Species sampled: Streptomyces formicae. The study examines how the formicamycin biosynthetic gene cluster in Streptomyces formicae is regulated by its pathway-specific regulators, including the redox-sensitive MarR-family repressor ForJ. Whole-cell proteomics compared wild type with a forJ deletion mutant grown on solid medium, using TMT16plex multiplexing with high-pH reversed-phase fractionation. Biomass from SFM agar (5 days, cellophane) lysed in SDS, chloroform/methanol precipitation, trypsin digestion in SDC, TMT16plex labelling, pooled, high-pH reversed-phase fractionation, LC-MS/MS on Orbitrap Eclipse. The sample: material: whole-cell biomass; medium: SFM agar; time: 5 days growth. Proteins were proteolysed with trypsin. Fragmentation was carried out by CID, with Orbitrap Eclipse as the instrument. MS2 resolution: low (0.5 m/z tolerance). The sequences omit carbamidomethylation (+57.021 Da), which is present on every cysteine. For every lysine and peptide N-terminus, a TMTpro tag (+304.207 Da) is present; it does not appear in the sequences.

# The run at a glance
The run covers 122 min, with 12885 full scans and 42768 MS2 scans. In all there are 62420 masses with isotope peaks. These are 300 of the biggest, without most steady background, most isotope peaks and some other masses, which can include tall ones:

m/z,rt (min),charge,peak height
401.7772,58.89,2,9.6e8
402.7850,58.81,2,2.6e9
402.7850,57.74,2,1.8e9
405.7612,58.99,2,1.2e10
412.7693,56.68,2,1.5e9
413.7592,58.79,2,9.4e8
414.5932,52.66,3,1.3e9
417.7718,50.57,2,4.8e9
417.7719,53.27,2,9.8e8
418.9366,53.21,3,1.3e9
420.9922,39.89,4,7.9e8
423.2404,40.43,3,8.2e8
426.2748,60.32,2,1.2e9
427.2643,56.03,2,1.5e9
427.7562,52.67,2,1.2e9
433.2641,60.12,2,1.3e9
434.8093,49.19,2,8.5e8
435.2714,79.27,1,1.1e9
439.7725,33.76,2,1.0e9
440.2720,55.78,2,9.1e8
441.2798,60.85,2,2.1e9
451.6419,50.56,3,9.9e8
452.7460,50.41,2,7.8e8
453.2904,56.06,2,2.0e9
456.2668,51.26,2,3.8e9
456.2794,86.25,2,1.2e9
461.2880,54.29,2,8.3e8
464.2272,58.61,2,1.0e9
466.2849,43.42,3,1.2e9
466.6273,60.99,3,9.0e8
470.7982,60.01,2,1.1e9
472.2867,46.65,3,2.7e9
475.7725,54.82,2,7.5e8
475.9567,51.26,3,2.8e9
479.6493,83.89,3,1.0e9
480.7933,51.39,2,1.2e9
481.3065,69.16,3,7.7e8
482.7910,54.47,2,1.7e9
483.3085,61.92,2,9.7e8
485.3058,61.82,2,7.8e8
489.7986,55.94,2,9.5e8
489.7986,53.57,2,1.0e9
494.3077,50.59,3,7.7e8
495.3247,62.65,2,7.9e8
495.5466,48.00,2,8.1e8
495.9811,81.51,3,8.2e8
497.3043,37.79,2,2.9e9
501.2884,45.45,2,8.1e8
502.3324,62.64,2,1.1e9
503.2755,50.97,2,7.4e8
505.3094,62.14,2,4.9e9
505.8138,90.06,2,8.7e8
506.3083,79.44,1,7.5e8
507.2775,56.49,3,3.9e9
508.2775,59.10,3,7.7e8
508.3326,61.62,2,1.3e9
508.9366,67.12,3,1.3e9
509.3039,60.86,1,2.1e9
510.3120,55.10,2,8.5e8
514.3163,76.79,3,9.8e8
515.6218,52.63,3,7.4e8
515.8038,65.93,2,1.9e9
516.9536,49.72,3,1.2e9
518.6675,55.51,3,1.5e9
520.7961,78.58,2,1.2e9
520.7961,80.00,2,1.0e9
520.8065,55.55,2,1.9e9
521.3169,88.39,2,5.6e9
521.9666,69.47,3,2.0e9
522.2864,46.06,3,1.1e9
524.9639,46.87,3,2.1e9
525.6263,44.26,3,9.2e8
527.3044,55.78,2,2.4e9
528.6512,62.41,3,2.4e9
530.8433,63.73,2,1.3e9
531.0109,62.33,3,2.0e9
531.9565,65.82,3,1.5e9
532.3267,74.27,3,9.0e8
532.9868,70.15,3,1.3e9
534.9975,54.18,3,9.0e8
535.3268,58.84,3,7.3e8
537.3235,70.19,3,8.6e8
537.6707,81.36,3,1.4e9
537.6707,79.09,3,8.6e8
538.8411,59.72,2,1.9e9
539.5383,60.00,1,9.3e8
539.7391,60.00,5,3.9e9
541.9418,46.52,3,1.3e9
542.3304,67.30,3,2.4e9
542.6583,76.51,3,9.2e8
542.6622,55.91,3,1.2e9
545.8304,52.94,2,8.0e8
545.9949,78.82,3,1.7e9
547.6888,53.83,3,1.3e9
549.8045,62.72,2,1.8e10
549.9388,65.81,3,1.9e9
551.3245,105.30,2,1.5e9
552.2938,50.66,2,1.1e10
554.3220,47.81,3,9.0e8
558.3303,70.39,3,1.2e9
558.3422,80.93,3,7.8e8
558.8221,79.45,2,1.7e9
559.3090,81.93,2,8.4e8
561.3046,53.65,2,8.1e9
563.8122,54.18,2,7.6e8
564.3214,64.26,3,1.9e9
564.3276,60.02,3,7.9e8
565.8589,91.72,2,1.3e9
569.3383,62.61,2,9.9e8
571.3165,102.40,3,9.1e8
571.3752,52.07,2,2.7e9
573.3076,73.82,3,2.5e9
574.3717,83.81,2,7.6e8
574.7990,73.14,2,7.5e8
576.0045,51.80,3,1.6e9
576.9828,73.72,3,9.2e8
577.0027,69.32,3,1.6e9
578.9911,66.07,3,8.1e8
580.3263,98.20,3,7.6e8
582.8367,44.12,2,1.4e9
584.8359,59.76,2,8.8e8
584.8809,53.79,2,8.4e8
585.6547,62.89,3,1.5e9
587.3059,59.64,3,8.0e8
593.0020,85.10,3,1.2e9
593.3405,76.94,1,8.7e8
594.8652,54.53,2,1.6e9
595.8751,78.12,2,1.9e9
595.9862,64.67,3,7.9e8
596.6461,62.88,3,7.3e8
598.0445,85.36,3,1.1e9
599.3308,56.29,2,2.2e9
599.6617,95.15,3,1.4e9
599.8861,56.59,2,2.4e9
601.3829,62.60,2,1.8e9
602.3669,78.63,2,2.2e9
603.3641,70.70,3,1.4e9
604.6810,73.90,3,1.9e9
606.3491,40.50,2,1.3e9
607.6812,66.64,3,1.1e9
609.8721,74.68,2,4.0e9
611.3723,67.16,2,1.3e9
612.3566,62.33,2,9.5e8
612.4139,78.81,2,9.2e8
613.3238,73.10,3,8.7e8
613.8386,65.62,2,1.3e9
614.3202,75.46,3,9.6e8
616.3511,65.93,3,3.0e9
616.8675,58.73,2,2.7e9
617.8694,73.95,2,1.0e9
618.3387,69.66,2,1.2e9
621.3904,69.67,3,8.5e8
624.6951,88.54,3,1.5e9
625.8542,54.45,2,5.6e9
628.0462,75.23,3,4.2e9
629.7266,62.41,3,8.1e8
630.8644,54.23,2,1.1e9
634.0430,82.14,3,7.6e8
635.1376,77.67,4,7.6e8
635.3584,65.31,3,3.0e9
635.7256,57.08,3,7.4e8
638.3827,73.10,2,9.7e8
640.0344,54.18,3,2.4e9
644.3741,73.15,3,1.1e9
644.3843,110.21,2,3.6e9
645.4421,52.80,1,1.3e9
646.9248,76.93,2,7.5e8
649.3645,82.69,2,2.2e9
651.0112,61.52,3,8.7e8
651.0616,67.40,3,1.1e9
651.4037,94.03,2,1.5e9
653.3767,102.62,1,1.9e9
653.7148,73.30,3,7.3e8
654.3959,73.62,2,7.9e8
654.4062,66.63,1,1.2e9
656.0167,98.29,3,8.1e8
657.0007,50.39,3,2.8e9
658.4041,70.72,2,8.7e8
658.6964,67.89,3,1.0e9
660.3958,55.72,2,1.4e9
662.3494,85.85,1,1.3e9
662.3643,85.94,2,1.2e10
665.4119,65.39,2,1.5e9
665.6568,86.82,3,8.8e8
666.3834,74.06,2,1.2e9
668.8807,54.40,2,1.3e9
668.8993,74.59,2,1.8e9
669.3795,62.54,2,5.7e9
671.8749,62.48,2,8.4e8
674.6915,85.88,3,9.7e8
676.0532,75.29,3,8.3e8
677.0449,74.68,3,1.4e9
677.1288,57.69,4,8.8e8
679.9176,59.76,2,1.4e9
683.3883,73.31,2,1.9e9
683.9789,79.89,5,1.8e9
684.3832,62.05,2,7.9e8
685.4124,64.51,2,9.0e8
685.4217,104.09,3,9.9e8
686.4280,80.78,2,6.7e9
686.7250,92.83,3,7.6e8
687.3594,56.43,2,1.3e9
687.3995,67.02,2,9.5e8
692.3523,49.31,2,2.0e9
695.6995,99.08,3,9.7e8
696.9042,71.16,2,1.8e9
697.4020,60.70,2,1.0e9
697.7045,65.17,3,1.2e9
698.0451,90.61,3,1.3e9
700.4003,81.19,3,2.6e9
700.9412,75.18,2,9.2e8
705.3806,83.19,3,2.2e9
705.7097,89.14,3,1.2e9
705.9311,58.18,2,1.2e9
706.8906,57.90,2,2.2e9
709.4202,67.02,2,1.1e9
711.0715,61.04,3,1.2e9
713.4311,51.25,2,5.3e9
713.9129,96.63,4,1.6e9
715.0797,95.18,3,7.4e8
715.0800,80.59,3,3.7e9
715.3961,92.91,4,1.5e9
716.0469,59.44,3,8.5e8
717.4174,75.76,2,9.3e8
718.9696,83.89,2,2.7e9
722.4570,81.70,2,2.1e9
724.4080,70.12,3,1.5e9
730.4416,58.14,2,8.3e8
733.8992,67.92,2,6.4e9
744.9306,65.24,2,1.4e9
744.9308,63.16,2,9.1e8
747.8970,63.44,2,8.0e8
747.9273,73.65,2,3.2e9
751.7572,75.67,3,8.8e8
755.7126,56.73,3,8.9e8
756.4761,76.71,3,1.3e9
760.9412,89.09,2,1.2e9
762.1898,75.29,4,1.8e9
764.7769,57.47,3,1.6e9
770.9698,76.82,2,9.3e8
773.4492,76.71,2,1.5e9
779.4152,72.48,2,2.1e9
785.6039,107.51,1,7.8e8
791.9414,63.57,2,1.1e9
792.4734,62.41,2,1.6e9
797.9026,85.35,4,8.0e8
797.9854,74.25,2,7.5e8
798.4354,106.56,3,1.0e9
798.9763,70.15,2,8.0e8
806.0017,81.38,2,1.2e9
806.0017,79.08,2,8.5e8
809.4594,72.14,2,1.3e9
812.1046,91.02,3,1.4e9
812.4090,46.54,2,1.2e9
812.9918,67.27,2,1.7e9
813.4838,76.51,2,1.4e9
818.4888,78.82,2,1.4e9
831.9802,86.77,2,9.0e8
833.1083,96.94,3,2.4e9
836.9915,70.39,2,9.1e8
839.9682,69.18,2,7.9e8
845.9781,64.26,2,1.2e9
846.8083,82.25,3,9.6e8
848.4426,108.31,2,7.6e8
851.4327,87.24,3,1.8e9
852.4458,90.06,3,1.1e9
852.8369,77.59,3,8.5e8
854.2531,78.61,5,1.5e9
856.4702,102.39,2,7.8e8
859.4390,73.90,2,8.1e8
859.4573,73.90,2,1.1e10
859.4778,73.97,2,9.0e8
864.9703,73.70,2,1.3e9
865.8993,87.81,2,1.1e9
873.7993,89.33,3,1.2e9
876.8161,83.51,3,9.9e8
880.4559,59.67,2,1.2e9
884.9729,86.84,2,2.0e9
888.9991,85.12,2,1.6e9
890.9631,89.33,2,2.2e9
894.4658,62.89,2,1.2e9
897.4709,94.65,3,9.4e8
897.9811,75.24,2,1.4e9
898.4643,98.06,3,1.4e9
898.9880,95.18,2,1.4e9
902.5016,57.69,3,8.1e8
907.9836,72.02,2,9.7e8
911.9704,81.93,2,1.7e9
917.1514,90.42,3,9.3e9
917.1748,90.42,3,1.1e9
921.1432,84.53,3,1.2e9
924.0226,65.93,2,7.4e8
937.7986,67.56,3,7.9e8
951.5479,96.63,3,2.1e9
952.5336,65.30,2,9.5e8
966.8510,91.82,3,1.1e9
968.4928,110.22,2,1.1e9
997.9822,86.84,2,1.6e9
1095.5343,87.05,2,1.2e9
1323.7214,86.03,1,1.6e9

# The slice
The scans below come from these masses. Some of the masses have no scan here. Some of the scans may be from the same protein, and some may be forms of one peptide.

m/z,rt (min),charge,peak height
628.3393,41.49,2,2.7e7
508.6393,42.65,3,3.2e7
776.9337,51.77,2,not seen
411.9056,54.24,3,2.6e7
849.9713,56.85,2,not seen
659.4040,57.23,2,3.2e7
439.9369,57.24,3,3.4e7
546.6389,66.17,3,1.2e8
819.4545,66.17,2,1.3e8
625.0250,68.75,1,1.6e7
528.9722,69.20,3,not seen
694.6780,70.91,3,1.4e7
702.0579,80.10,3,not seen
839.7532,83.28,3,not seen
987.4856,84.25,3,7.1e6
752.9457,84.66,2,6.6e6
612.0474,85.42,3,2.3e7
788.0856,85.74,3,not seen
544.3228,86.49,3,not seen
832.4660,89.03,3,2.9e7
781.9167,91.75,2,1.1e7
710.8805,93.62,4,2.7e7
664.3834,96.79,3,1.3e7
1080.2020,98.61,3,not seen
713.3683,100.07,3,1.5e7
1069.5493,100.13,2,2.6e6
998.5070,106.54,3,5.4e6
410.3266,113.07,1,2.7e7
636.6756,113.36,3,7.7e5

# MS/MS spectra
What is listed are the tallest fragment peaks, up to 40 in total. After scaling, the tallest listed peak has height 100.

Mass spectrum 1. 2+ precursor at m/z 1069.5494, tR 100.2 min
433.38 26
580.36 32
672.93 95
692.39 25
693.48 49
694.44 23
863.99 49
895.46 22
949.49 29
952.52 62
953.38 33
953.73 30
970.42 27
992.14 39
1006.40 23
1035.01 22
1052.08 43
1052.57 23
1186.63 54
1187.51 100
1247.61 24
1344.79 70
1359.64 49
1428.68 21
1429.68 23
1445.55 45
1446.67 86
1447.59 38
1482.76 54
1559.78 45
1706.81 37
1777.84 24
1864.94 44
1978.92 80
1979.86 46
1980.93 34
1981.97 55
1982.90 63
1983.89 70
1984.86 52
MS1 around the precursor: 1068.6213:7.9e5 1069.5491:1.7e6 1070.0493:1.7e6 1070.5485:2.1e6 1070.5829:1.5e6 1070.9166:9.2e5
Ions assigned: 692.39 -> y5+ | 1186.63 -> y9+ | 1445.55 -> y12+ | 433.38 -> b2+ | 580.36 -> b3+ | 693.48 -> b4+ | 952.52 -> b7+ | 1446.67 -> b11+ | 1429.68 -> b11-NH3+ | 1428.68 -> y12-NH3+ or b11-H2O+ | 694.44 -> b4+ 13C | 953.38 -> b7+ 13C | 1447.59 -> b11+ 13C
Likeliest peptide: GAFLSGDYMTVFEQIR, 90%
Source protein: Deoxyribose-phosphate aldolase (KY5_5046c, A0A291QF07)

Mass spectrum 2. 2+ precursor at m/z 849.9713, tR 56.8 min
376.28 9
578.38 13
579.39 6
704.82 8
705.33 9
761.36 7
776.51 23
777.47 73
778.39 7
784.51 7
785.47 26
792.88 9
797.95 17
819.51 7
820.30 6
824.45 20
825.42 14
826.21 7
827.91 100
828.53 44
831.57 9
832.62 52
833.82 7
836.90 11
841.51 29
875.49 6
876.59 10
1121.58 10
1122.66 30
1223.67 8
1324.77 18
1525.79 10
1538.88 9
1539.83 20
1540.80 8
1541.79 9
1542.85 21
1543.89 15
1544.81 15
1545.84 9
Ions assigned: 824.45 -> y8+ | 1121.58 -> y11+ | 376.28 -> b1+ | 578.38 -> b3+ | 875.49 -> b6+ | 1122.66 -> b9-H2O+ | 579.39 -> b3+ 13C
Likeliest peptide: ATTPSIPAPATPDR, 25%
Source protein: VWFA domain-containing protein (KY5_4166c, A0A291QCI0), if the peptide is right

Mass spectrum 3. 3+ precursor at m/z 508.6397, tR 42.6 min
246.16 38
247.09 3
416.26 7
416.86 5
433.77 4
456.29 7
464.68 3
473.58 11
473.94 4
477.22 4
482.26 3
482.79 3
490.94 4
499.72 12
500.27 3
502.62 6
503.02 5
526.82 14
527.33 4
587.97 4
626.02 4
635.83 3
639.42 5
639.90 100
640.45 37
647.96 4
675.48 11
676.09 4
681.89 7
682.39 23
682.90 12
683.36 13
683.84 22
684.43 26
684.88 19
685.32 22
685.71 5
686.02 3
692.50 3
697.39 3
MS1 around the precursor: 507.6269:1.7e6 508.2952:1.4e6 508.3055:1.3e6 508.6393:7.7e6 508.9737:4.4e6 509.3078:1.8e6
Ions assigned: 246.16 -> y2+ | 526.82 -> b4++ | 639.90 -> b6++ | 675.48 -> b7++
Likeliest peptide: KESVPEAR, 85%
Source protein: VWFA domain-containing protein (KY5_4166c, A0A291QCI0)

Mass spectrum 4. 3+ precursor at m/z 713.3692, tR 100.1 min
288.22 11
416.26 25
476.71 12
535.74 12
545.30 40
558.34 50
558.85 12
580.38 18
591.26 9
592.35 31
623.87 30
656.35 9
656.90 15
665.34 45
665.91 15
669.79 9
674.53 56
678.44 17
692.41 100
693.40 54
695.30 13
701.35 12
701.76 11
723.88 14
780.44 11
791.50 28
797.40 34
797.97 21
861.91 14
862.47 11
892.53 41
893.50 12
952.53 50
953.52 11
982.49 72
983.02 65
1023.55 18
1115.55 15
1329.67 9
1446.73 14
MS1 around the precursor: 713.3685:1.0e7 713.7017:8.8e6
Same neutral mass as scan 1, in a different charge state and at about the same time. Recurring here: that scan's b3+, b7+, b11+ and y5+.
Ions assigned: 288.22 -> y2+ | 416.26 -> y3+ | 545.30 -> y4+ | 692.41 -> y5+ | 791.50 -> y6+ | 892.53 -> y7+ | 1023.55 -> y8+ | 580.38 -> b3+ | 780.44 -> b5+ | 952.53 -> b7+ | 1115.55 -> b8+ | 558.34 -> b8++ | 623.87 -> b9++ | 674.53 -> b10++ | 1446.73 -> b11+ | 797.40 -> b12++ | 861.91 -> b13++ | 982.49 -> b15++ | 1329.67 -> b10-H2O+ | 665.34 -> b10-H2O++ | 893.50 -> y7+ 13C | 953.52 -> b7+ 13C
Likeliest peptide: GAFLSGDYMTVFEQIR, 99%
Source protein: Deoxyribose-phosphate aldolase (KY5_5046c, A0A291QF07)

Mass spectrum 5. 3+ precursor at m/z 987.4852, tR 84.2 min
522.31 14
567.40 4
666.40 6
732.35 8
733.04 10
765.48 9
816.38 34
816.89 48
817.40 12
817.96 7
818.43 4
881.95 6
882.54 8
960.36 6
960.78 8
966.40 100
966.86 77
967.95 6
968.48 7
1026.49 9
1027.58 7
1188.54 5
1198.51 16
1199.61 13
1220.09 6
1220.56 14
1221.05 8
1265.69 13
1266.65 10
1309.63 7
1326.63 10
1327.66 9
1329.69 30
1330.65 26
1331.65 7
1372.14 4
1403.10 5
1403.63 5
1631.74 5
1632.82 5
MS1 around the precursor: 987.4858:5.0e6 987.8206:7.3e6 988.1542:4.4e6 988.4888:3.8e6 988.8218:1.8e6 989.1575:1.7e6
Ions assigned: 522.31 -> y4+ | 1026.49 -> y8+ | 1198.51 -> y10+ | 1326.63 -> y11+ | 732.35 -> y12++ | 1631.74 -> y14+ | 816.89 -> y14++ | 567.40 -> b2+ | 666.40 -> b3+ | 765.48 -> b4+ | 1329.69 -> b10+ | 881.95 -> b14++ | 1220.56 -> b20++ | 1309.63 -> y11-NH3+ | 1188.54 -> y22-H2O++ | 1027.58 -> y8+ 13C | 1199.61 -> y10+ 13C | 1327.66 -> y11+ 13C | 1330.65 -> b10+ 13C | 1632.82 -> y14+ 13C
Likeliest peptide: YVVVSSM(+15.99)GADPAHQGDEIFDAYLR, 90%
Source protein: Cytosine deaminase (KY5_4766c, A0A291QE80)

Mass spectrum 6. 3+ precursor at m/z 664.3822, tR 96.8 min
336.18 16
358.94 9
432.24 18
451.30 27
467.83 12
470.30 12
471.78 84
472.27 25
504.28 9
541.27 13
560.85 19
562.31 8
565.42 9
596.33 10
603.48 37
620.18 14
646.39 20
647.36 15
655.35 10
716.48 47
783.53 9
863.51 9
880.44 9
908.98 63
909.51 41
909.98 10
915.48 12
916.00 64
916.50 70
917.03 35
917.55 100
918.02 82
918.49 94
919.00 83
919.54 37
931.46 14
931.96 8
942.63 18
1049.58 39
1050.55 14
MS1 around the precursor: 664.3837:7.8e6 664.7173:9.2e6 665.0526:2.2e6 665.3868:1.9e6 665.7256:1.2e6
Ions assigned: 336.18 -> y6++ | 942.63 -> y9+ | 471.78 -> y9++ | 504.28 -> b3+ | 603.48 -> b4+ | 716.48 -> b5+ | 358.94 -> b5++ | 863.51 -> b6+ | 1049.58 -> b8+ | 560.85 -> b9++ | 596.33 -> b10++ | 908.98 -> b16++ | 470.30 -> y4-NH3+ | 541.27 -> y5-NH3+ | 783.53 -> y7-NH3+ | 916.50 -> b7-H2O+ | 1050.55 -> b8+ 13C
Likeliest peptide: GAAVLFADAAELAGVRR, 90%
Source protein: Cytosine deaminase (KY5_4766c, A0A291QE80)

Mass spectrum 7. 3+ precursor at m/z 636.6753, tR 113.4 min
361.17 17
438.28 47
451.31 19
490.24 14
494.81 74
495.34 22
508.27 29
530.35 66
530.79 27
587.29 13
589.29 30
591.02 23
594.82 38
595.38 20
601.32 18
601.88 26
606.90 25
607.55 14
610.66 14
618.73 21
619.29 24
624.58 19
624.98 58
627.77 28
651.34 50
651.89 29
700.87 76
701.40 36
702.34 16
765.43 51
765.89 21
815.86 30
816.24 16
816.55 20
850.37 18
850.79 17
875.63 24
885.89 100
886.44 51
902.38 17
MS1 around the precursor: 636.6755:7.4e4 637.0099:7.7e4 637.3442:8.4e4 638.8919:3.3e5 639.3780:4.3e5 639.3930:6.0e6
Ions assigned: 508.27 -> y5+ | 607.55 -> y6+ | 875.63 -> b6+ | 530.35 -> b8++ | 594.82 -> b9++ | 651.34 -> b10++ | 700.87 -> b11++ | 765.43 -> b12++ | 815.86 -> b13++ | 361.17 -> y4-H2O+ | 490.24 -> y5-H2O+
Likeliest peptide: DDVAAVLAELVETSAT, 60%
Source protein: Cytosine deaminase (KY5_4766c, A0A291QE80), if the peptide is right

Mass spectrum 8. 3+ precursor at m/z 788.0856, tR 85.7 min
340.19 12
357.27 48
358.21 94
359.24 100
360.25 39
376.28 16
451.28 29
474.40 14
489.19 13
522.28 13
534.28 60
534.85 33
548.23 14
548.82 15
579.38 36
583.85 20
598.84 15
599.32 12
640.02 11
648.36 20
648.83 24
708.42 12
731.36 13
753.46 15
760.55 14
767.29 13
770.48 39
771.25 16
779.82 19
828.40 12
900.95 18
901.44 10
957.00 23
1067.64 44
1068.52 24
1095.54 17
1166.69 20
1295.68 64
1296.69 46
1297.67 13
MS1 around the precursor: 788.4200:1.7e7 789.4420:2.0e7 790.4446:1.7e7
Ions assigned: 451.28 -> y1+ | 522.28 -> y2+ | 579.38 -> y3+ | 708.42 -> y4+ | 1067.64 -> y7+ | 534.28 -> y7++ | 598.84 -> y8++ | 753.46 -> b4+ | 1095.54 -> b7+ | 1166.69 -> b8+ | 583.85 -> b8++ | 1295.68 -> b9+ | 648.83 -> b9++ | 828.40 -> b12++ | 1068.52 -> y7+ 13C | 1296.69 -> b9+ 13C
Likeliest peptide: FLSTDNLAEPDFEGAK, 99%
Source protein: D-hydantoinase (KY5_6703, A0A291QJ36)

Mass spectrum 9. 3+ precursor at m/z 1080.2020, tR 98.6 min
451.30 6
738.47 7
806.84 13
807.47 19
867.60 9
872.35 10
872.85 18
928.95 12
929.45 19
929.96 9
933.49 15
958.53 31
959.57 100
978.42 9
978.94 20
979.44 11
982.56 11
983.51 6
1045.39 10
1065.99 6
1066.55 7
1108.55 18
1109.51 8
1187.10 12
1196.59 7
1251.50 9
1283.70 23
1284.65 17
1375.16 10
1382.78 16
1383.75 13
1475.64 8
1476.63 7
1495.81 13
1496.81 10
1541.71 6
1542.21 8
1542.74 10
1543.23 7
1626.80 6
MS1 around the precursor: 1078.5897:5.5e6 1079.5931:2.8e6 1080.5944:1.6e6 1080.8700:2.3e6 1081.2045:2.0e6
Ions assigned: 451.30 -> y1+ | 738.47 -> y4+ | 867.60 -> y5+ | 982.56 -> y6+ | 1196.59 -> y8+ | 1283.70 -> y9+ | 1382.78 -> y10+ | 1495.81 -> y11+ | 1626.80 -> y12+ | 1065.99 -> y16++ | 1375.16 -> y22++ | 1108.55 -> b8+ | 1475.64 -> b11+ | 806.84 -> b12++ | 872.85 -> b13++ | 928.95 -> b14++ | 978.94 -> b15++ | 1251.50 -> b20++ | 983.51 -> y6+ 13C | 1109.51 -> b8+ 13C | 1284.65 -> y9+ 13C | 1383.75 -> y10+ 13C | 1476.63 -> b11+ 13C | 1496.81 -> y11+ 13C
Likeliest peptide: ADGTCAIDYGFHMIVSDVDESSLK, 99%
Source protein: D-hydantoinase (KY5_6703, A0A291QJ36)

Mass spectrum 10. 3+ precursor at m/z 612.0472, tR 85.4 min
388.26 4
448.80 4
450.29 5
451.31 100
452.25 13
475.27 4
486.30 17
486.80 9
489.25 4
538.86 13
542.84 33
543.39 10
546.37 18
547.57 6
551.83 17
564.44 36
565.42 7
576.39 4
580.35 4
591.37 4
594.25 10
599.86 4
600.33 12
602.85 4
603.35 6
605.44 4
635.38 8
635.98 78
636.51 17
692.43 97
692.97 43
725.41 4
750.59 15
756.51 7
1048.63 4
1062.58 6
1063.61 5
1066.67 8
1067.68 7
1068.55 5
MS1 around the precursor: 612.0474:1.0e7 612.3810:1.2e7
Ions assigned: 451.31 -> y1+ | 564.44 -> y2+ | 635.38 -> y3+ | 750.59 -> y4+ | 475.27 -> b2+ | 546.37 -> b3+ | 756.51 -> b5+ | 486.30 -> b8++ | 542.84 -> b9++ | 600.33 -> b10++ | 635.98 -> b11++ | 692.43 -> b12++ | 448.80 -> b7-H2O++ | 1066.67 -> b9-H2O+ | 591.37 -> b10-H2O++ | 452.25 -> y1+ 13C | 547.57 -> b3+ 13C | 565.42 -> y2+ 13C
Likeliest peptide: AVAPLSAGIDALK, 99%
Source protein: Lipoprotein (KY5_2379c, A0A291Q7E1)

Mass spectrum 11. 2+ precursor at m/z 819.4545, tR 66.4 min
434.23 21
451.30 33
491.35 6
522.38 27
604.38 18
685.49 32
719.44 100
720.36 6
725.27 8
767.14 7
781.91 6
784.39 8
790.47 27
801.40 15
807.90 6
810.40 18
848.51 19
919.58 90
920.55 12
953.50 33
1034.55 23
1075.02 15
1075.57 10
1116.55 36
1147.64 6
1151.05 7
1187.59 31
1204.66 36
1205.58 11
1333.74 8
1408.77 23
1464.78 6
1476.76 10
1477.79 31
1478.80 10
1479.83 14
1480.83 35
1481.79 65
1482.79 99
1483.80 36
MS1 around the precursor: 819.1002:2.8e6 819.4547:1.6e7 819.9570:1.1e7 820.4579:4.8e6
Ions assigned: 451.30 -> y1+ | 522.38 -> y2+ | 685.49 -> y3+ | 848.51 -> y4+ | 919.58 -> y5+ | 1034.55 -> y6+ | 1147.64 -> y7+ | 1204.66 -> y8+ | 434.23 -> b1+ | 491.35 -> b2+ | 604.38 -> b3+ | 719.44 -> b4+ | 790.47 -> b5+ | 953.50 -> b6+ | 1116.55 -> b7+ | 1187.59 -> b8+ | 810.40 -> precursor-H2O++ | 720.36 -> b4+ 13C | 920.55 -> y5+ 13C | 1205.58 -> y8+ 13C
Likeliest peptide: EGLDAYYAK, 99%
Source protein: D-hydantoinase (KY5_6703, A0A291QJ36)

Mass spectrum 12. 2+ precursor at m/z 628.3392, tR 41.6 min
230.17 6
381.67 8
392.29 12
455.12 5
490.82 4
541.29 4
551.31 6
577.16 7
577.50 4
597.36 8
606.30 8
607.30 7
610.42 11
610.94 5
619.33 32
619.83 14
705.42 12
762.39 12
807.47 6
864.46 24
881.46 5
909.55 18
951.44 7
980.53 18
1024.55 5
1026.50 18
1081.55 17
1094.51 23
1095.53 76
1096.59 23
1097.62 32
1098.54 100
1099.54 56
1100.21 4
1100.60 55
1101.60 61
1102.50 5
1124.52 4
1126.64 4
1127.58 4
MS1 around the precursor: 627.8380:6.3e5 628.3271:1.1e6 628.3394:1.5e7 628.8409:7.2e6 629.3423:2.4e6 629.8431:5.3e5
Ions assigned: 551.31 -> y5+ | 807.47 -> y8+ | 864.46 -> y9+ | 392.29 -> b1+ | 577.50 -> b4+ | 705.42 -> b5+ | 762.39 -> b6+ | 909.55 -> b7+ | 980.53 -> b8+ | 1081.55 -> b9+ | 881.46 -> a7+ | 619.33 -> precursor-H2O++
Likeliest peptide: SGGAQGFATR, 99%
Source protein: DNA 3'-5' helicase (KY5_4888, A0A291QEG4)

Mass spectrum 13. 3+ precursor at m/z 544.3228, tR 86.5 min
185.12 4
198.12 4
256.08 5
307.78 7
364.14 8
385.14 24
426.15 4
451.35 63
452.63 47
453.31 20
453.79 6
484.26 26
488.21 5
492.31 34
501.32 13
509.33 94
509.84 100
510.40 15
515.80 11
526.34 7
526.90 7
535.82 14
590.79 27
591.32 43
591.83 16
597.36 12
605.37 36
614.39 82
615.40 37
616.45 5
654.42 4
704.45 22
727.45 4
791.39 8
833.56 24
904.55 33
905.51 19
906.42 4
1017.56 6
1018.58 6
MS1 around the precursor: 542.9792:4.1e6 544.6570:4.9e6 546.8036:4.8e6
Ions assigned: 451.35 -> y1+ | 614.39 -> y2+ | 307.78 -> y2++ | 727.45 -> y3+ | 364.14 -> y3++ | 791.39 -> b4+ | 904.55 -> b5+ | 452.63 -> b5++ | 1017.56 -> b6+ | 509.33 -> b6++ | 591.32 -> b7++ | 597.36 -> y2-NH3+ | 615.40 -> y2+ 13C | 905.51 -> b5+ 13C
Likeliest peptide: ELDELLYK, 95%
Source protein: DUF3367 domain-containing protein (KY5_2492, A0A291Q6U7)

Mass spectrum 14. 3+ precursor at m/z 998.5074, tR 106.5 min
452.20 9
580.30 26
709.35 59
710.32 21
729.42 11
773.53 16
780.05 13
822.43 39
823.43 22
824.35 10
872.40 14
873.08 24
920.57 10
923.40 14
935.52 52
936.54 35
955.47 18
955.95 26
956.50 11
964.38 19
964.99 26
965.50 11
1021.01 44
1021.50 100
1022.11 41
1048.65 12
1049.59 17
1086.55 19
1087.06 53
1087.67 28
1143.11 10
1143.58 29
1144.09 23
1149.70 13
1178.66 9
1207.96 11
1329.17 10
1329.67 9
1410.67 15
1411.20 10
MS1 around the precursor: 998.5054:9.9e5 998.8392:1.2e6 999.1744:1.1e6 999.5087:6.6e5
Ions assigned: 452.20 -> y3+ | 580.30 -> y4+ | 709.35 -> y5+ | 822.43 -> y6+ | 935.52 -> y7+ | 1048.65 -> y8+ | 1149.70 -> y9+ | 773.53 -> b4+ | 920.57 -> b5+ | 1049.59 -> b6+ | 1178.66 -> b7+ | 872.40 -> b12++ | 923.40 -> b13++ | 1086.55 -> b16++ | 1143.58 -> b17++ | 1207.96 -> b18++ | 1410.67 -> b21++ | 1021.01 -> b15-H2O++ | 710.32 -> y5+ 13C | 823.43 -> y6+ 13C | 936.54 -> y7+ 13C
Likeliest peptide: NILQFEEDYTDATTILLEQNYR, 99%
Source protein: DNA 3'-5' helicase (KY5_4888, A0A291QEG4)

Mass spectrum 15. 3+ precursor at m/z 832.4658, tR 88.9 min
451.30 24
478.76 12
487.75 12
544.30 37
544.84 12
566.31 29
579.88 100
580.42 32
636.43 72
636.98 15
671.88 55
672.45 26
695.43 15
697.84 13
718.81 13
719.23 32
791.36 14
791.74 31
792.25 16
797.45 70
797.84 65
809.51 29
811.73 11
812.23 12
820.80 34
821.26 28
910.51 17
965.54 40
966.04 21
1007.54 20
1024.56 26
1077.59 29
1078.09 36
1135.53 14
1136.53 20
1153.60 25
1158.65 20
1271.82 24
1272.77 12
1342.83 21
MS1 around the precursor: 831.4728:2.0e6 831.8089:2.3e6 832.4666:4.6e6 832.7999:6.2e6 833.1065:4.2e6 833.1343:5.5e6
Ions assigned: 451.30 -> y1+ | 566.31 -> y2+ | 695.43 -> y3+ | 809.51 -> y4+ | 910.51 -> y5+ | 1024.56 -> y6+ | 1153.60 -> y7+ | 1158.65 -> b8+ | 579.88 -> b8++ | 1271.82 -> b9+ | 636.43 -> b9++ | 1342.83 -> b10+ | 671.88 -> b10++ | 965.54 -> b15++ | 791.36 -> y4-H2O+ | 1007.54 -> y6-NH3+ | 1135.53 -> y7-H2O+ | 1136.53 -> y7-NH3+ | 1272.77 -> b9+ 13C
Likeliest peptide: QILVSELALAENTNEDK, 99%
Source protein: RNA polymerase-binding transcription factor CarD (KY5_3734c, A0A291QAU8)

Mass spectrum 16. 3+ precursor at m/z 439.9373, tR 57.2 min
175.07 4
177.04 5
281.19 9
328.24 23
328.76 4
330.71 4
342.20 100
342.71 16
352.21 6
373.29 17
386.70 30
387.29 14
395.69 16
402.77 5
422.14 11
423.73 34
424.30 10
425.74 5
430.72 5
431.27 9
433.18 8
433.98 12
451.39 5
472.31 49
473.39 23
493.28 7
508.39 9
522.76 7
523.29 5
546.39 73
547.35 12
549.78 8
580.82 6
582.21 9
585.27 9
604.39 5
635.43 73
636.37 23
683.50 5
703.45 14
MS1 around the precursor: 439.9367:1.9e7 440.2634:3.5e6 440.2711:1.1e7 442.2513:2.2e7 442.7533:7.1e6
Ions assigned: 175.07 -> y1+ | 373.29 -> y3+ | 472.31 -> y4+ | 635.43 -> y5+ | 386.70 -> y6++ | 433.18 -> b2+ | 546.39 -> b3+ | 683.50 -> b4+ | 342.20 -> b4++ | 423.73 -> b5++ | 522.76 -> b7++ | 433.98 -> precursor-H2O+++ | 547.35 -> b3+ 13C | 636.37 -> y5+ 13C
Likeliest peptide: AGLHYVVVR, 99%
Source protein: DUF3367 domain-containing protein (KY5_2492, A0A291Q6U7)

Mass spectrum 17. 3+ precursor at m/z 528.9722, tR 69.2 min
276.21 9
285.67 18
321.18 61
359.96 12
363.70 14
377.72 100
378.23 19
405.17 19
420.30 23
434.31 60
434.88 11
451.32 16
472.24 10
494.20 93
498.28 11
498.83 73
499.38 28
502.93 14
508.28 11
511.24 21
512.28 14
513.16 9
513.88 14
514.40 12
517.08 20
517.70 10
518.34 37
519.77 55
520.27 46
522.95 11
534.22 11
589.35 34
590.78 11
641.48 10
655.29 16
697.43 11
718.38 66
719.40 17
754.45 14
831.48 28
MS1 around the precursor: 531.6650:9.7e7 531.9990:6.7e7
Ions assigned: 276.21 -> y2+ | 405.17 -> y3+ | 518.34 -> y4+ | 589.35 -> y5+ | 718.38 -> y6+ | 359.96 -> y6++ | 831.48 -> y7+ | 508.28 -> y9++ | 285.67 -> b3++ | 641.48 -> b4+ | 321.18 -> b4++ | 754.45 -> b5+ | 377.72 -> b5++ | 434.31 -> b6++ | 498.83 -> b7++ | 590.78 -> b9++ | 522.95 -> precursor-H2O+++ | 719.40 -> y6+ 13C
Likeliest peptide: HGAALIEAIETR, 99%
Source protein: RNA polymerase-binding transcription factor CarD (KY5_3734c, A0A291QAU8)

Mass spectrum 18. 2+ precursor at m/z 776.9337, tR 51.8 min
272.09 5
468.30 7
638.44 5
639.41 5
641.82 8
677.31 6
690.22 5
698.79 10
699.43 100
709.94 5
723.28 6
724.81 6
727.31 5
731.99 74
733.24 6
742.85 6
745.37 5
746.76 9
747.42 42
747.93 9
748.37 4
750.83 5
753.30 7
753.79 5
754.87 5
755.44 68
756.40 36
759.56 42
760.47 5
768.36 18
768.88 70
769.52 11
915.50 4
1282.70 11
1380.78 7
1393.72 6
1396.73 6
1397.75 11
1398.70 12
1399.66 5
Ions assigned: 272.09 -> y2+ | 638.44 -> y5+ | 468.30 -> b1+ | 727.31 -> b3+ | 915.50 -> b5+ | 699.43 -> a3+ | 768.88 -> precursor-NH3++
Likeliest peptide: YVCSTPLRPR, 95%
Source protein: D-hydantoinase (KY5_6703, A0A291QJ36)

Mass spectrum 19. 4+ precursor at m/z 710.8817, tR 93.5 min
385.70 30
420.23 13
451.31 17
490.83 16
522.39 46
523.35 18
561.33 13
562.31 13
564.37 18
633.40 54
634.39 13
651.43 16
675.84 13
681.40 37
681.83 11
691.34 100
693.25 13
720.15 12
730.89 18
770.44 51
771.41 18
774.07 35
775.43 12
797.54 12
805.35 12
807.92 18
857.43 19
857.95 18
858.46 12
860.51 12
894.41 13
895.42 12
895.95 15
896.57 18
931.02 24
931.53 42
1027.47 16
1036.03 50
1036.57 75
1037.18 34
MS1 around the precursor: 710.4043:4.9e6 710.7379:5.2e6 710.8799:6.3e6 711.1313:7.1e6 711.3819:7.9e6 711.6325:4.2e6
Ions assigned: 451.31 -> y1+ | 522.39 -> y2+ | 651.43 -> y3+ | 561.33 -> y7++ | 720.15 -> y10++ | 857.43 -> y12++ | 931.02 -> y13++ | 1036.03 -> y15++ | 691.34 -> y15+++ | 807.92 -> y19+++ | 420.23 -> b1+ | 633.40 -> b4+ | 770.44 -> b5+ | 385.70 -> b5++ | 490.83 -> b7++ | 564.37 -> b8++ | 860.51 -> b13++ | 774.07 -> b18+++ | 523.35 -> y2+ 13C
Likeliest peptide: DAAAHPLFFQFVAFGEHEAK, 99%
Source protein: VWFA domain-containing protein (KY5_4166c, A0A291QCI0)

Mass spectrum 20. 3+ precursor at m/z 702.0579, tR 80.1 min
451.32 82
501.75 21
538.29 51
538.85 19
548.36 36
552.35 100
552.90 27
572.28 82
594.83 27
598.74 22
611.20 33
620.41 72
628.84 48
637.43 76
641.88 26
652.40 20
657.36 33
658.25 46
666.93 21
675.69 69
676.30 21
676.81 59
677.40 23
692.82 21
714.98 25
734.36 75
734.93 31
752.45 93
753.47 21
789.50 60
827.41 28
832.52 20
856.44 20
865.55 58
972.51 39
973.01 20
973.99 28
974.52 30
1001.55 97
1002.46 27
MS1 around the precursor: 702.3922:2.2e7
Ions assigned: 451.32 -> y1+ | 637.43 -> y2+ | 752.45 -> y3+ | 865.55 -> y4+ | 658.25 -> y8++ | 714.98 -> y9++ | 789.50 -> b4+ | 1001.55 -> b6+ | 620.41 -> b8++ | 734.36 -> b10++ | 827.41 -> b11++ | 501.75 -> b6++ or y5++ | 753.47 -> y3+ 13C | 1002.46 -> b6+ 13C
Likeliest peptide: LEEIPDTHLDWK, 99%
Source protein: DNA 3'-5' helicase (KY5_4888, A0A291QEG4)

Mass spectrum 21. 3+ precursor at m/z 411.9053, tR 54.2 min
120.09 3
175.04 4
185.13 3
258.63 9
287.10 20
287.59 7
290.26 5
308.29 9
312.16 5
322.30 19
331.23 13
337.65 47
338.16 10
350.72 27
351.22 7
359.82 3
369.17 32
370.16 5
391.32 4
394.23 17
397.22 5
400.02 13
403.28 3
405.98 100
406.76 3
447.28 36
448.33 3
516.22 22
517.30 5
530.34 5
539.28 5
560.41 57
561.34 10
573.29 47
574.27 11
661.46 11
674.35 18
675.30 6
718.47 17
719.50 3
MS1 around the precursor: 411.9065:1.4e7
Ions assigned: 175.04 -> y1+ | 322.30 -> y2+ | 530.34 -> b8++ | 337.65 -> y6++ or b5++ | 560.41 -> b3+ or y4+ | 674.35 -> y6+ or b5+ | 120.09 -> imm. F
Likeliest peptide: LAAGGHTFR, 50%
Source protein: Putative cellulose-binding protein (KY5_1615, A0A291Q569), if the peptide is right

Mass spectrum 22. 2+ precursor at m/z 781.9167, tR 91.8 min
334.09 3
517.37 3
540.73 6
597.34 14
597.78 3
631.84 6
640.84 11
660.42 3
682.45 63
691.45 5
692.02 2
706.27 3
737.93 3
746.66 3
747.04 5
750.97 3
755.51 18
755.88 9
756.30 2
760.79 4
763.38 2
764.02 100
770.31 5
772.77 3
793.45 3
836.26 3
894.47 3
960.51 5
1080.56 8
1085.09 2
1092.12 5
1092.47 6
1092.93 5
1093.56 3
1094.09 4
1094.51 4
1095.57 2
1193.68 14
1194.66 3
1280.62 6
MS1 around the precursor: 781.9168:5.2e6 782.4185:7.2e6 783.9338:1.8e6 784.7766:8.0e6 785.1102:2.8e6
Ions assigned: 770.31 -> y7+ | 517.37 -> b2+ | 793.45 -> b4+ | 894.47 -> b5+ | 1080.56 -> b7+ | 1193.68 -> b8+ | 1280.62 -> b9+ | 1194.66 -> b8+ 13C
Likeliest peptide: VIFETGELSTY, 90%
Source protein: Deoxyribose-phosphate aldolase (KY5_5046c, A0A291QF07)

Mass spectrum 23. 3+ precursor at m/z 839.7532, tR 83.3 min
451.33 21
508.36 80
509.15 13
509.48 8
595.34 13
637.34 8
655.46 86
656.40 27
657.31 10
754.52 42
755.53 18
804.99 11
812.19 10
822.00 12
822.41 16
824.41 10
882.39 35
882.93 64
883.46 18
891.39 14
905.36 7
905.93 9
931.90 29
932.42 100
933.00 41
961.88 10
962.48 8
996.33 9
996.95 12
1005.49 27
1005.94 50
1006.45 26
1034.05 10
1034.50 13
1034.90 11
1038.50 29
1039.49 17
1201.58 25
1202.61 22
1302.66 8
Ions assigned: 451.33 -> y1+ | 508.36 -> y2+ | 655.46 -> y3+ | 754.52 -> y4+ | 962.48 -> y14++ | 891.39 -> b6+ | 1038.50 -> b7+ | 1201.58 -> b8+ | 1302.66 -> b9+ | 882.39 -> b13++ | 932.42 -> b14++ | 1005.49 -> b15++ | 1034.05 -> b16++ | 637.34 -> y3-H2O+ | 804.99 -> y11-H2O++ | 656.40 -> y3+ 13C | 755.53 -> y4+ 13C | 1039.49 -> b7+ 13C | 1202.61 -> b8+ 13C
Likeliest peptide: SDSPEAFYTCSDVVFGK, 99%
Source protein: Putative cellulose-binding protein (KY5_1615, A0A291Q569)

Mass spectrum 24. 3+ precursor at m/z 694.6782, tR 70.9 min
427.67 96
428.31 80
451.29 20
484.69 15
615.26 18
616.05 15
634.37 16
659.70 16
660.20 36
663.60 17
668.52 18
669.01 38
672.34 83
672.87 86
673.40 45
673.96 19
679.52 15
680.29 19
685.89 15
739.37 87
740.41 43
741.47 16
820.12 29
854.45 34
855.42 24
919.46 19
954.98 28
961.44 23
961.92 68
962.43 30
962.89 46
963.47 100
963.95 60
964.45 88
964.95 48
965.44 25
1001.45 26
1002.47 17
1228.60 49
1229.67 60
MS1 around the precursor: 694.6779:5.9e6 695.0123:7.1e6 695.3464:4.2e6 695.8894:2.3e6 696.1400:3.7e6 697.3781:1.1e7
Ions assigned: 1001.45 -> y9+ | 484.69 -> b5++ | 634.37 -> y6-H2O+ | 427.67 -> y8++ or b4++ | 615.26 -> y11++ or b7++ | 672.34 -> y12++ or b8++ | 739.37 -> y7+ or b3+ | 854.45 -> b4+ or y8+ | 1228.60 -> y11+ or b7+ | 1002.47 -> y9+ 13C
Likeliest peptide: YRDDNIFDSSTFAAR, 90%
Source protein: Nucleoside-diphosphate-sugar epimerase (KY5_6648, A0A291QJI3)

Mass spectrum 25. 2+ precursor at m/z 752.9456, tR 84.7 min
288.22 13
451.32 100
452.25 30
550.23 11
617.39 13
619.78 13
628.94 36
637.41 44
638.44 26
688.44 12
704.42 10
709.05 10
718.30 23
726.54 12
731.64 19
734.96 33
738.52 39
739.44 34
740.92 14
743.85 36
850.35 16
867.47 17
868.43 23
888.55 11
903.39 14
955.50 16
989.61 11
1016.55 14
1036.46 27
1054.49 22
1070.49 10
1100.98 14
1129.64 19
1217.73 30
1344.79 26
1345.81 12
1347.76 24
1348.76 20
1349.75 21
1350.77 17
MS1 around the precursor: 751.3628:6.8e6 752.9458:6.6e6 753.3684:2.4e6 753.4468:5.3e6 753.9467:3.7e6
Ions assigned: 288.22 -> y2+ | 888.55 -> y8+ | 1016.55 -> y9+ | 1129.64 -> y10+ | 617.39 -> b3+ | 688.44 -> b4+ | 989.61 -> b7+ | 1217.73 -> b9+ | 1070.49 -> b8-H2O+ | 743.85 -> precursor-H2O++
Likeliest peptide: ALQAMGIVEIR, 99%
Source protein: HTH gntR-type domain-containing protein (KY5_2987, A0A291Q943)

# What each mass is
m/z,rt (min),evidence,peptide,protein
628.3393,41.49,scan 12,SGGAQGFATR,DNA 3'-5' helicase (A0A291QEG4)
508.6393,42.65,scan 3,KESVPEAR,VWFA domain-containing protein (A0A291QCI0)
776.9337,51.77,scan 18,YVCSTPLRPR,D-hydantoinase (A0A291QJ36)
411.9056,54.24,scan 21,LAAGGHTFR (uncertain),"Putative cellulose-binding protein (A0A291Q569), if the peptide is right"
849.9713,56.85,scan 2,ATTPSIPAPATPDR (only a guess),"VWFA domain-containing protein (A0A291QCI0), if the peptide is right"
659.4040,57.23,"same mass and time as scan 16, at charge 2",AGLHYVVVR,DUF3367 domain-containing protein (A0A291Q6U7)
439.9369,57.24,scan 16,AGLHYVVVR,DUF3367 domain-containing protein (A0A291Q6U7)
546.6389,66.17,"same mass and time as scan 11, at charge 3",EGLDAYYAK,D-hydantoinase (A0A291QJ36)
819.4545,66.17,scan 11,EGLDAYYAK,D-hydantoinase (A0A291QJ36)
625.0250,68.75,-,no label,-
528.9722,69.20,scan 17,HGAALIEAIETR,RNA polymerase-binding transcription factor CarD (A0A291QAU8)
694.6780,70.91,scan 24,YRDDNIFDSSTFAAR,Nucleoside-diphosphate-sugar epimerase (A0A291QJI3)
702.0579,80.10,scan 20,LEEIPDTHLDWK,DNA 3'-5' helicase (A0A291QEG4)
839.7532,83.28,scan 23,SDSPEAFYTCSDVVFGK,Putative cellulose-binding protein (A0A291Q569)
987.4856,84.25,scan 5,YVVVSSM(+15.99)GADPAHQGDEIFDAYLR,Cytosine deaminase (A0A291QE80)
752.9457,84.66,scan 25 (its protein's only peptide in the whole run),ALQAMGIVEIR,HTH gntR-type domain-containing protein (A0A291Q943) (rests on one peptide)
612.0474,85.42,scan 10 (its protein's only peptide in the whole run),AVAPLSAGIDALK,Lipoprotein (A0A291Q7E1) (rests on one peptide)
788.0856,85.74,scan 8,FLSTDNLAEPDFEGAK,D-hydantoinase (A0A291QJ36)
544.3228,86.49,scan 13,ELDELLYK,DUF3367 domain-containing protein (A0A291Q6U7)
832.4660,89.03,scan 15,QILVSELALAENTNEDK,RNA polymerase-binding transcription factor CarD (A0A291QAU8)
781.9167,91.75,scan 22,VIFETGELSTY,Deoxyribose-phosphate aldolase (A0A291QF07)
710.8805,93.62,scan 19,DAAAHPLFFQFVAFGEHEAK,VWFA domain-containing protein (A0A291QCI0)
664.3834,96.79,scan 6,GAAVLFADAAELAGVRR,Cytosine deaminase (A0A291QE80)
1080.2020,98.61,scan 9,ADGTCAIDYGFHMIVSDVDESSLK,D-hydantoinase (A0A291QJ36)
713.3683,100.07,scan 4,GAFLSGDYMTVFEQIR,Deoxyribose-phosphate aldolase (A0A291QF07)
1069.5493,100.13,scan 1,GAFLSGDYMTVFEQIR,Deoxyribose-phosphate aldolase (A0A291QF07)
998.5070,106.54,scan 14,NILQFEEDYTDATTILLEQNYR,DNA 3'-5' helicase (A0A291QEG4)
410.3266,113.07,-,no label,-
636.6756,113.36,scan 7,DDVAAVLAELVETSAT (uncertain),"Cytosine deaminase (A0A291QE80), if the peptide is right"

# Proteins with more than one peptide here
- Scans 1, 4 and 22: 2 peptides of Deoxyribose-phosphate aldolase (KY5_5046c, A0A291QF07). These scans cover residues 155-170 and 183-193 of its 312 residues.
- Scans 3 and 19: 2 peptides of VWFA domain-containing protein (KY5_4166c, A0A291QCI0). These scans cover residues 16-23 and 550-569 of its 609 residues. Scan 2 may belong here too.
- Scans 5 and 6: 2 peptides of Cytosine deaminase (KY5_4766c, A0A291QE80). These scans cover residues 91-131 of its 218 residues. Scan 7 may belong here too.
- Scans 8, 9, 11 and 18: 4 peptides of D-hydantoinase (KY5_6703, A0A291QJ36). These scans cover residues 107-139 and 272-297 of its 464 residues.
- Scans 12, 14 and 20: 3 peptides of DNA 3'-5' helicase (KY5_4888, A0A291QEG4). These scans cover residues 333-354, 740-751 and 785-794 of its 854 residues.
- Scans 13 and 16: 2 peptides of DUF3367 domain-containing protein (KY5_2492, A0A291Q6U7). These scans cover residues 531-539 and 926-933 of its 1465 residues.
- Scans 15 and 17: 2 peptides of RNA polymerase-binding transcription factor CarD (KY5_3734c, A0A291QAU8). These scans cover residues 14-25 and 133-149 of its 160 residues.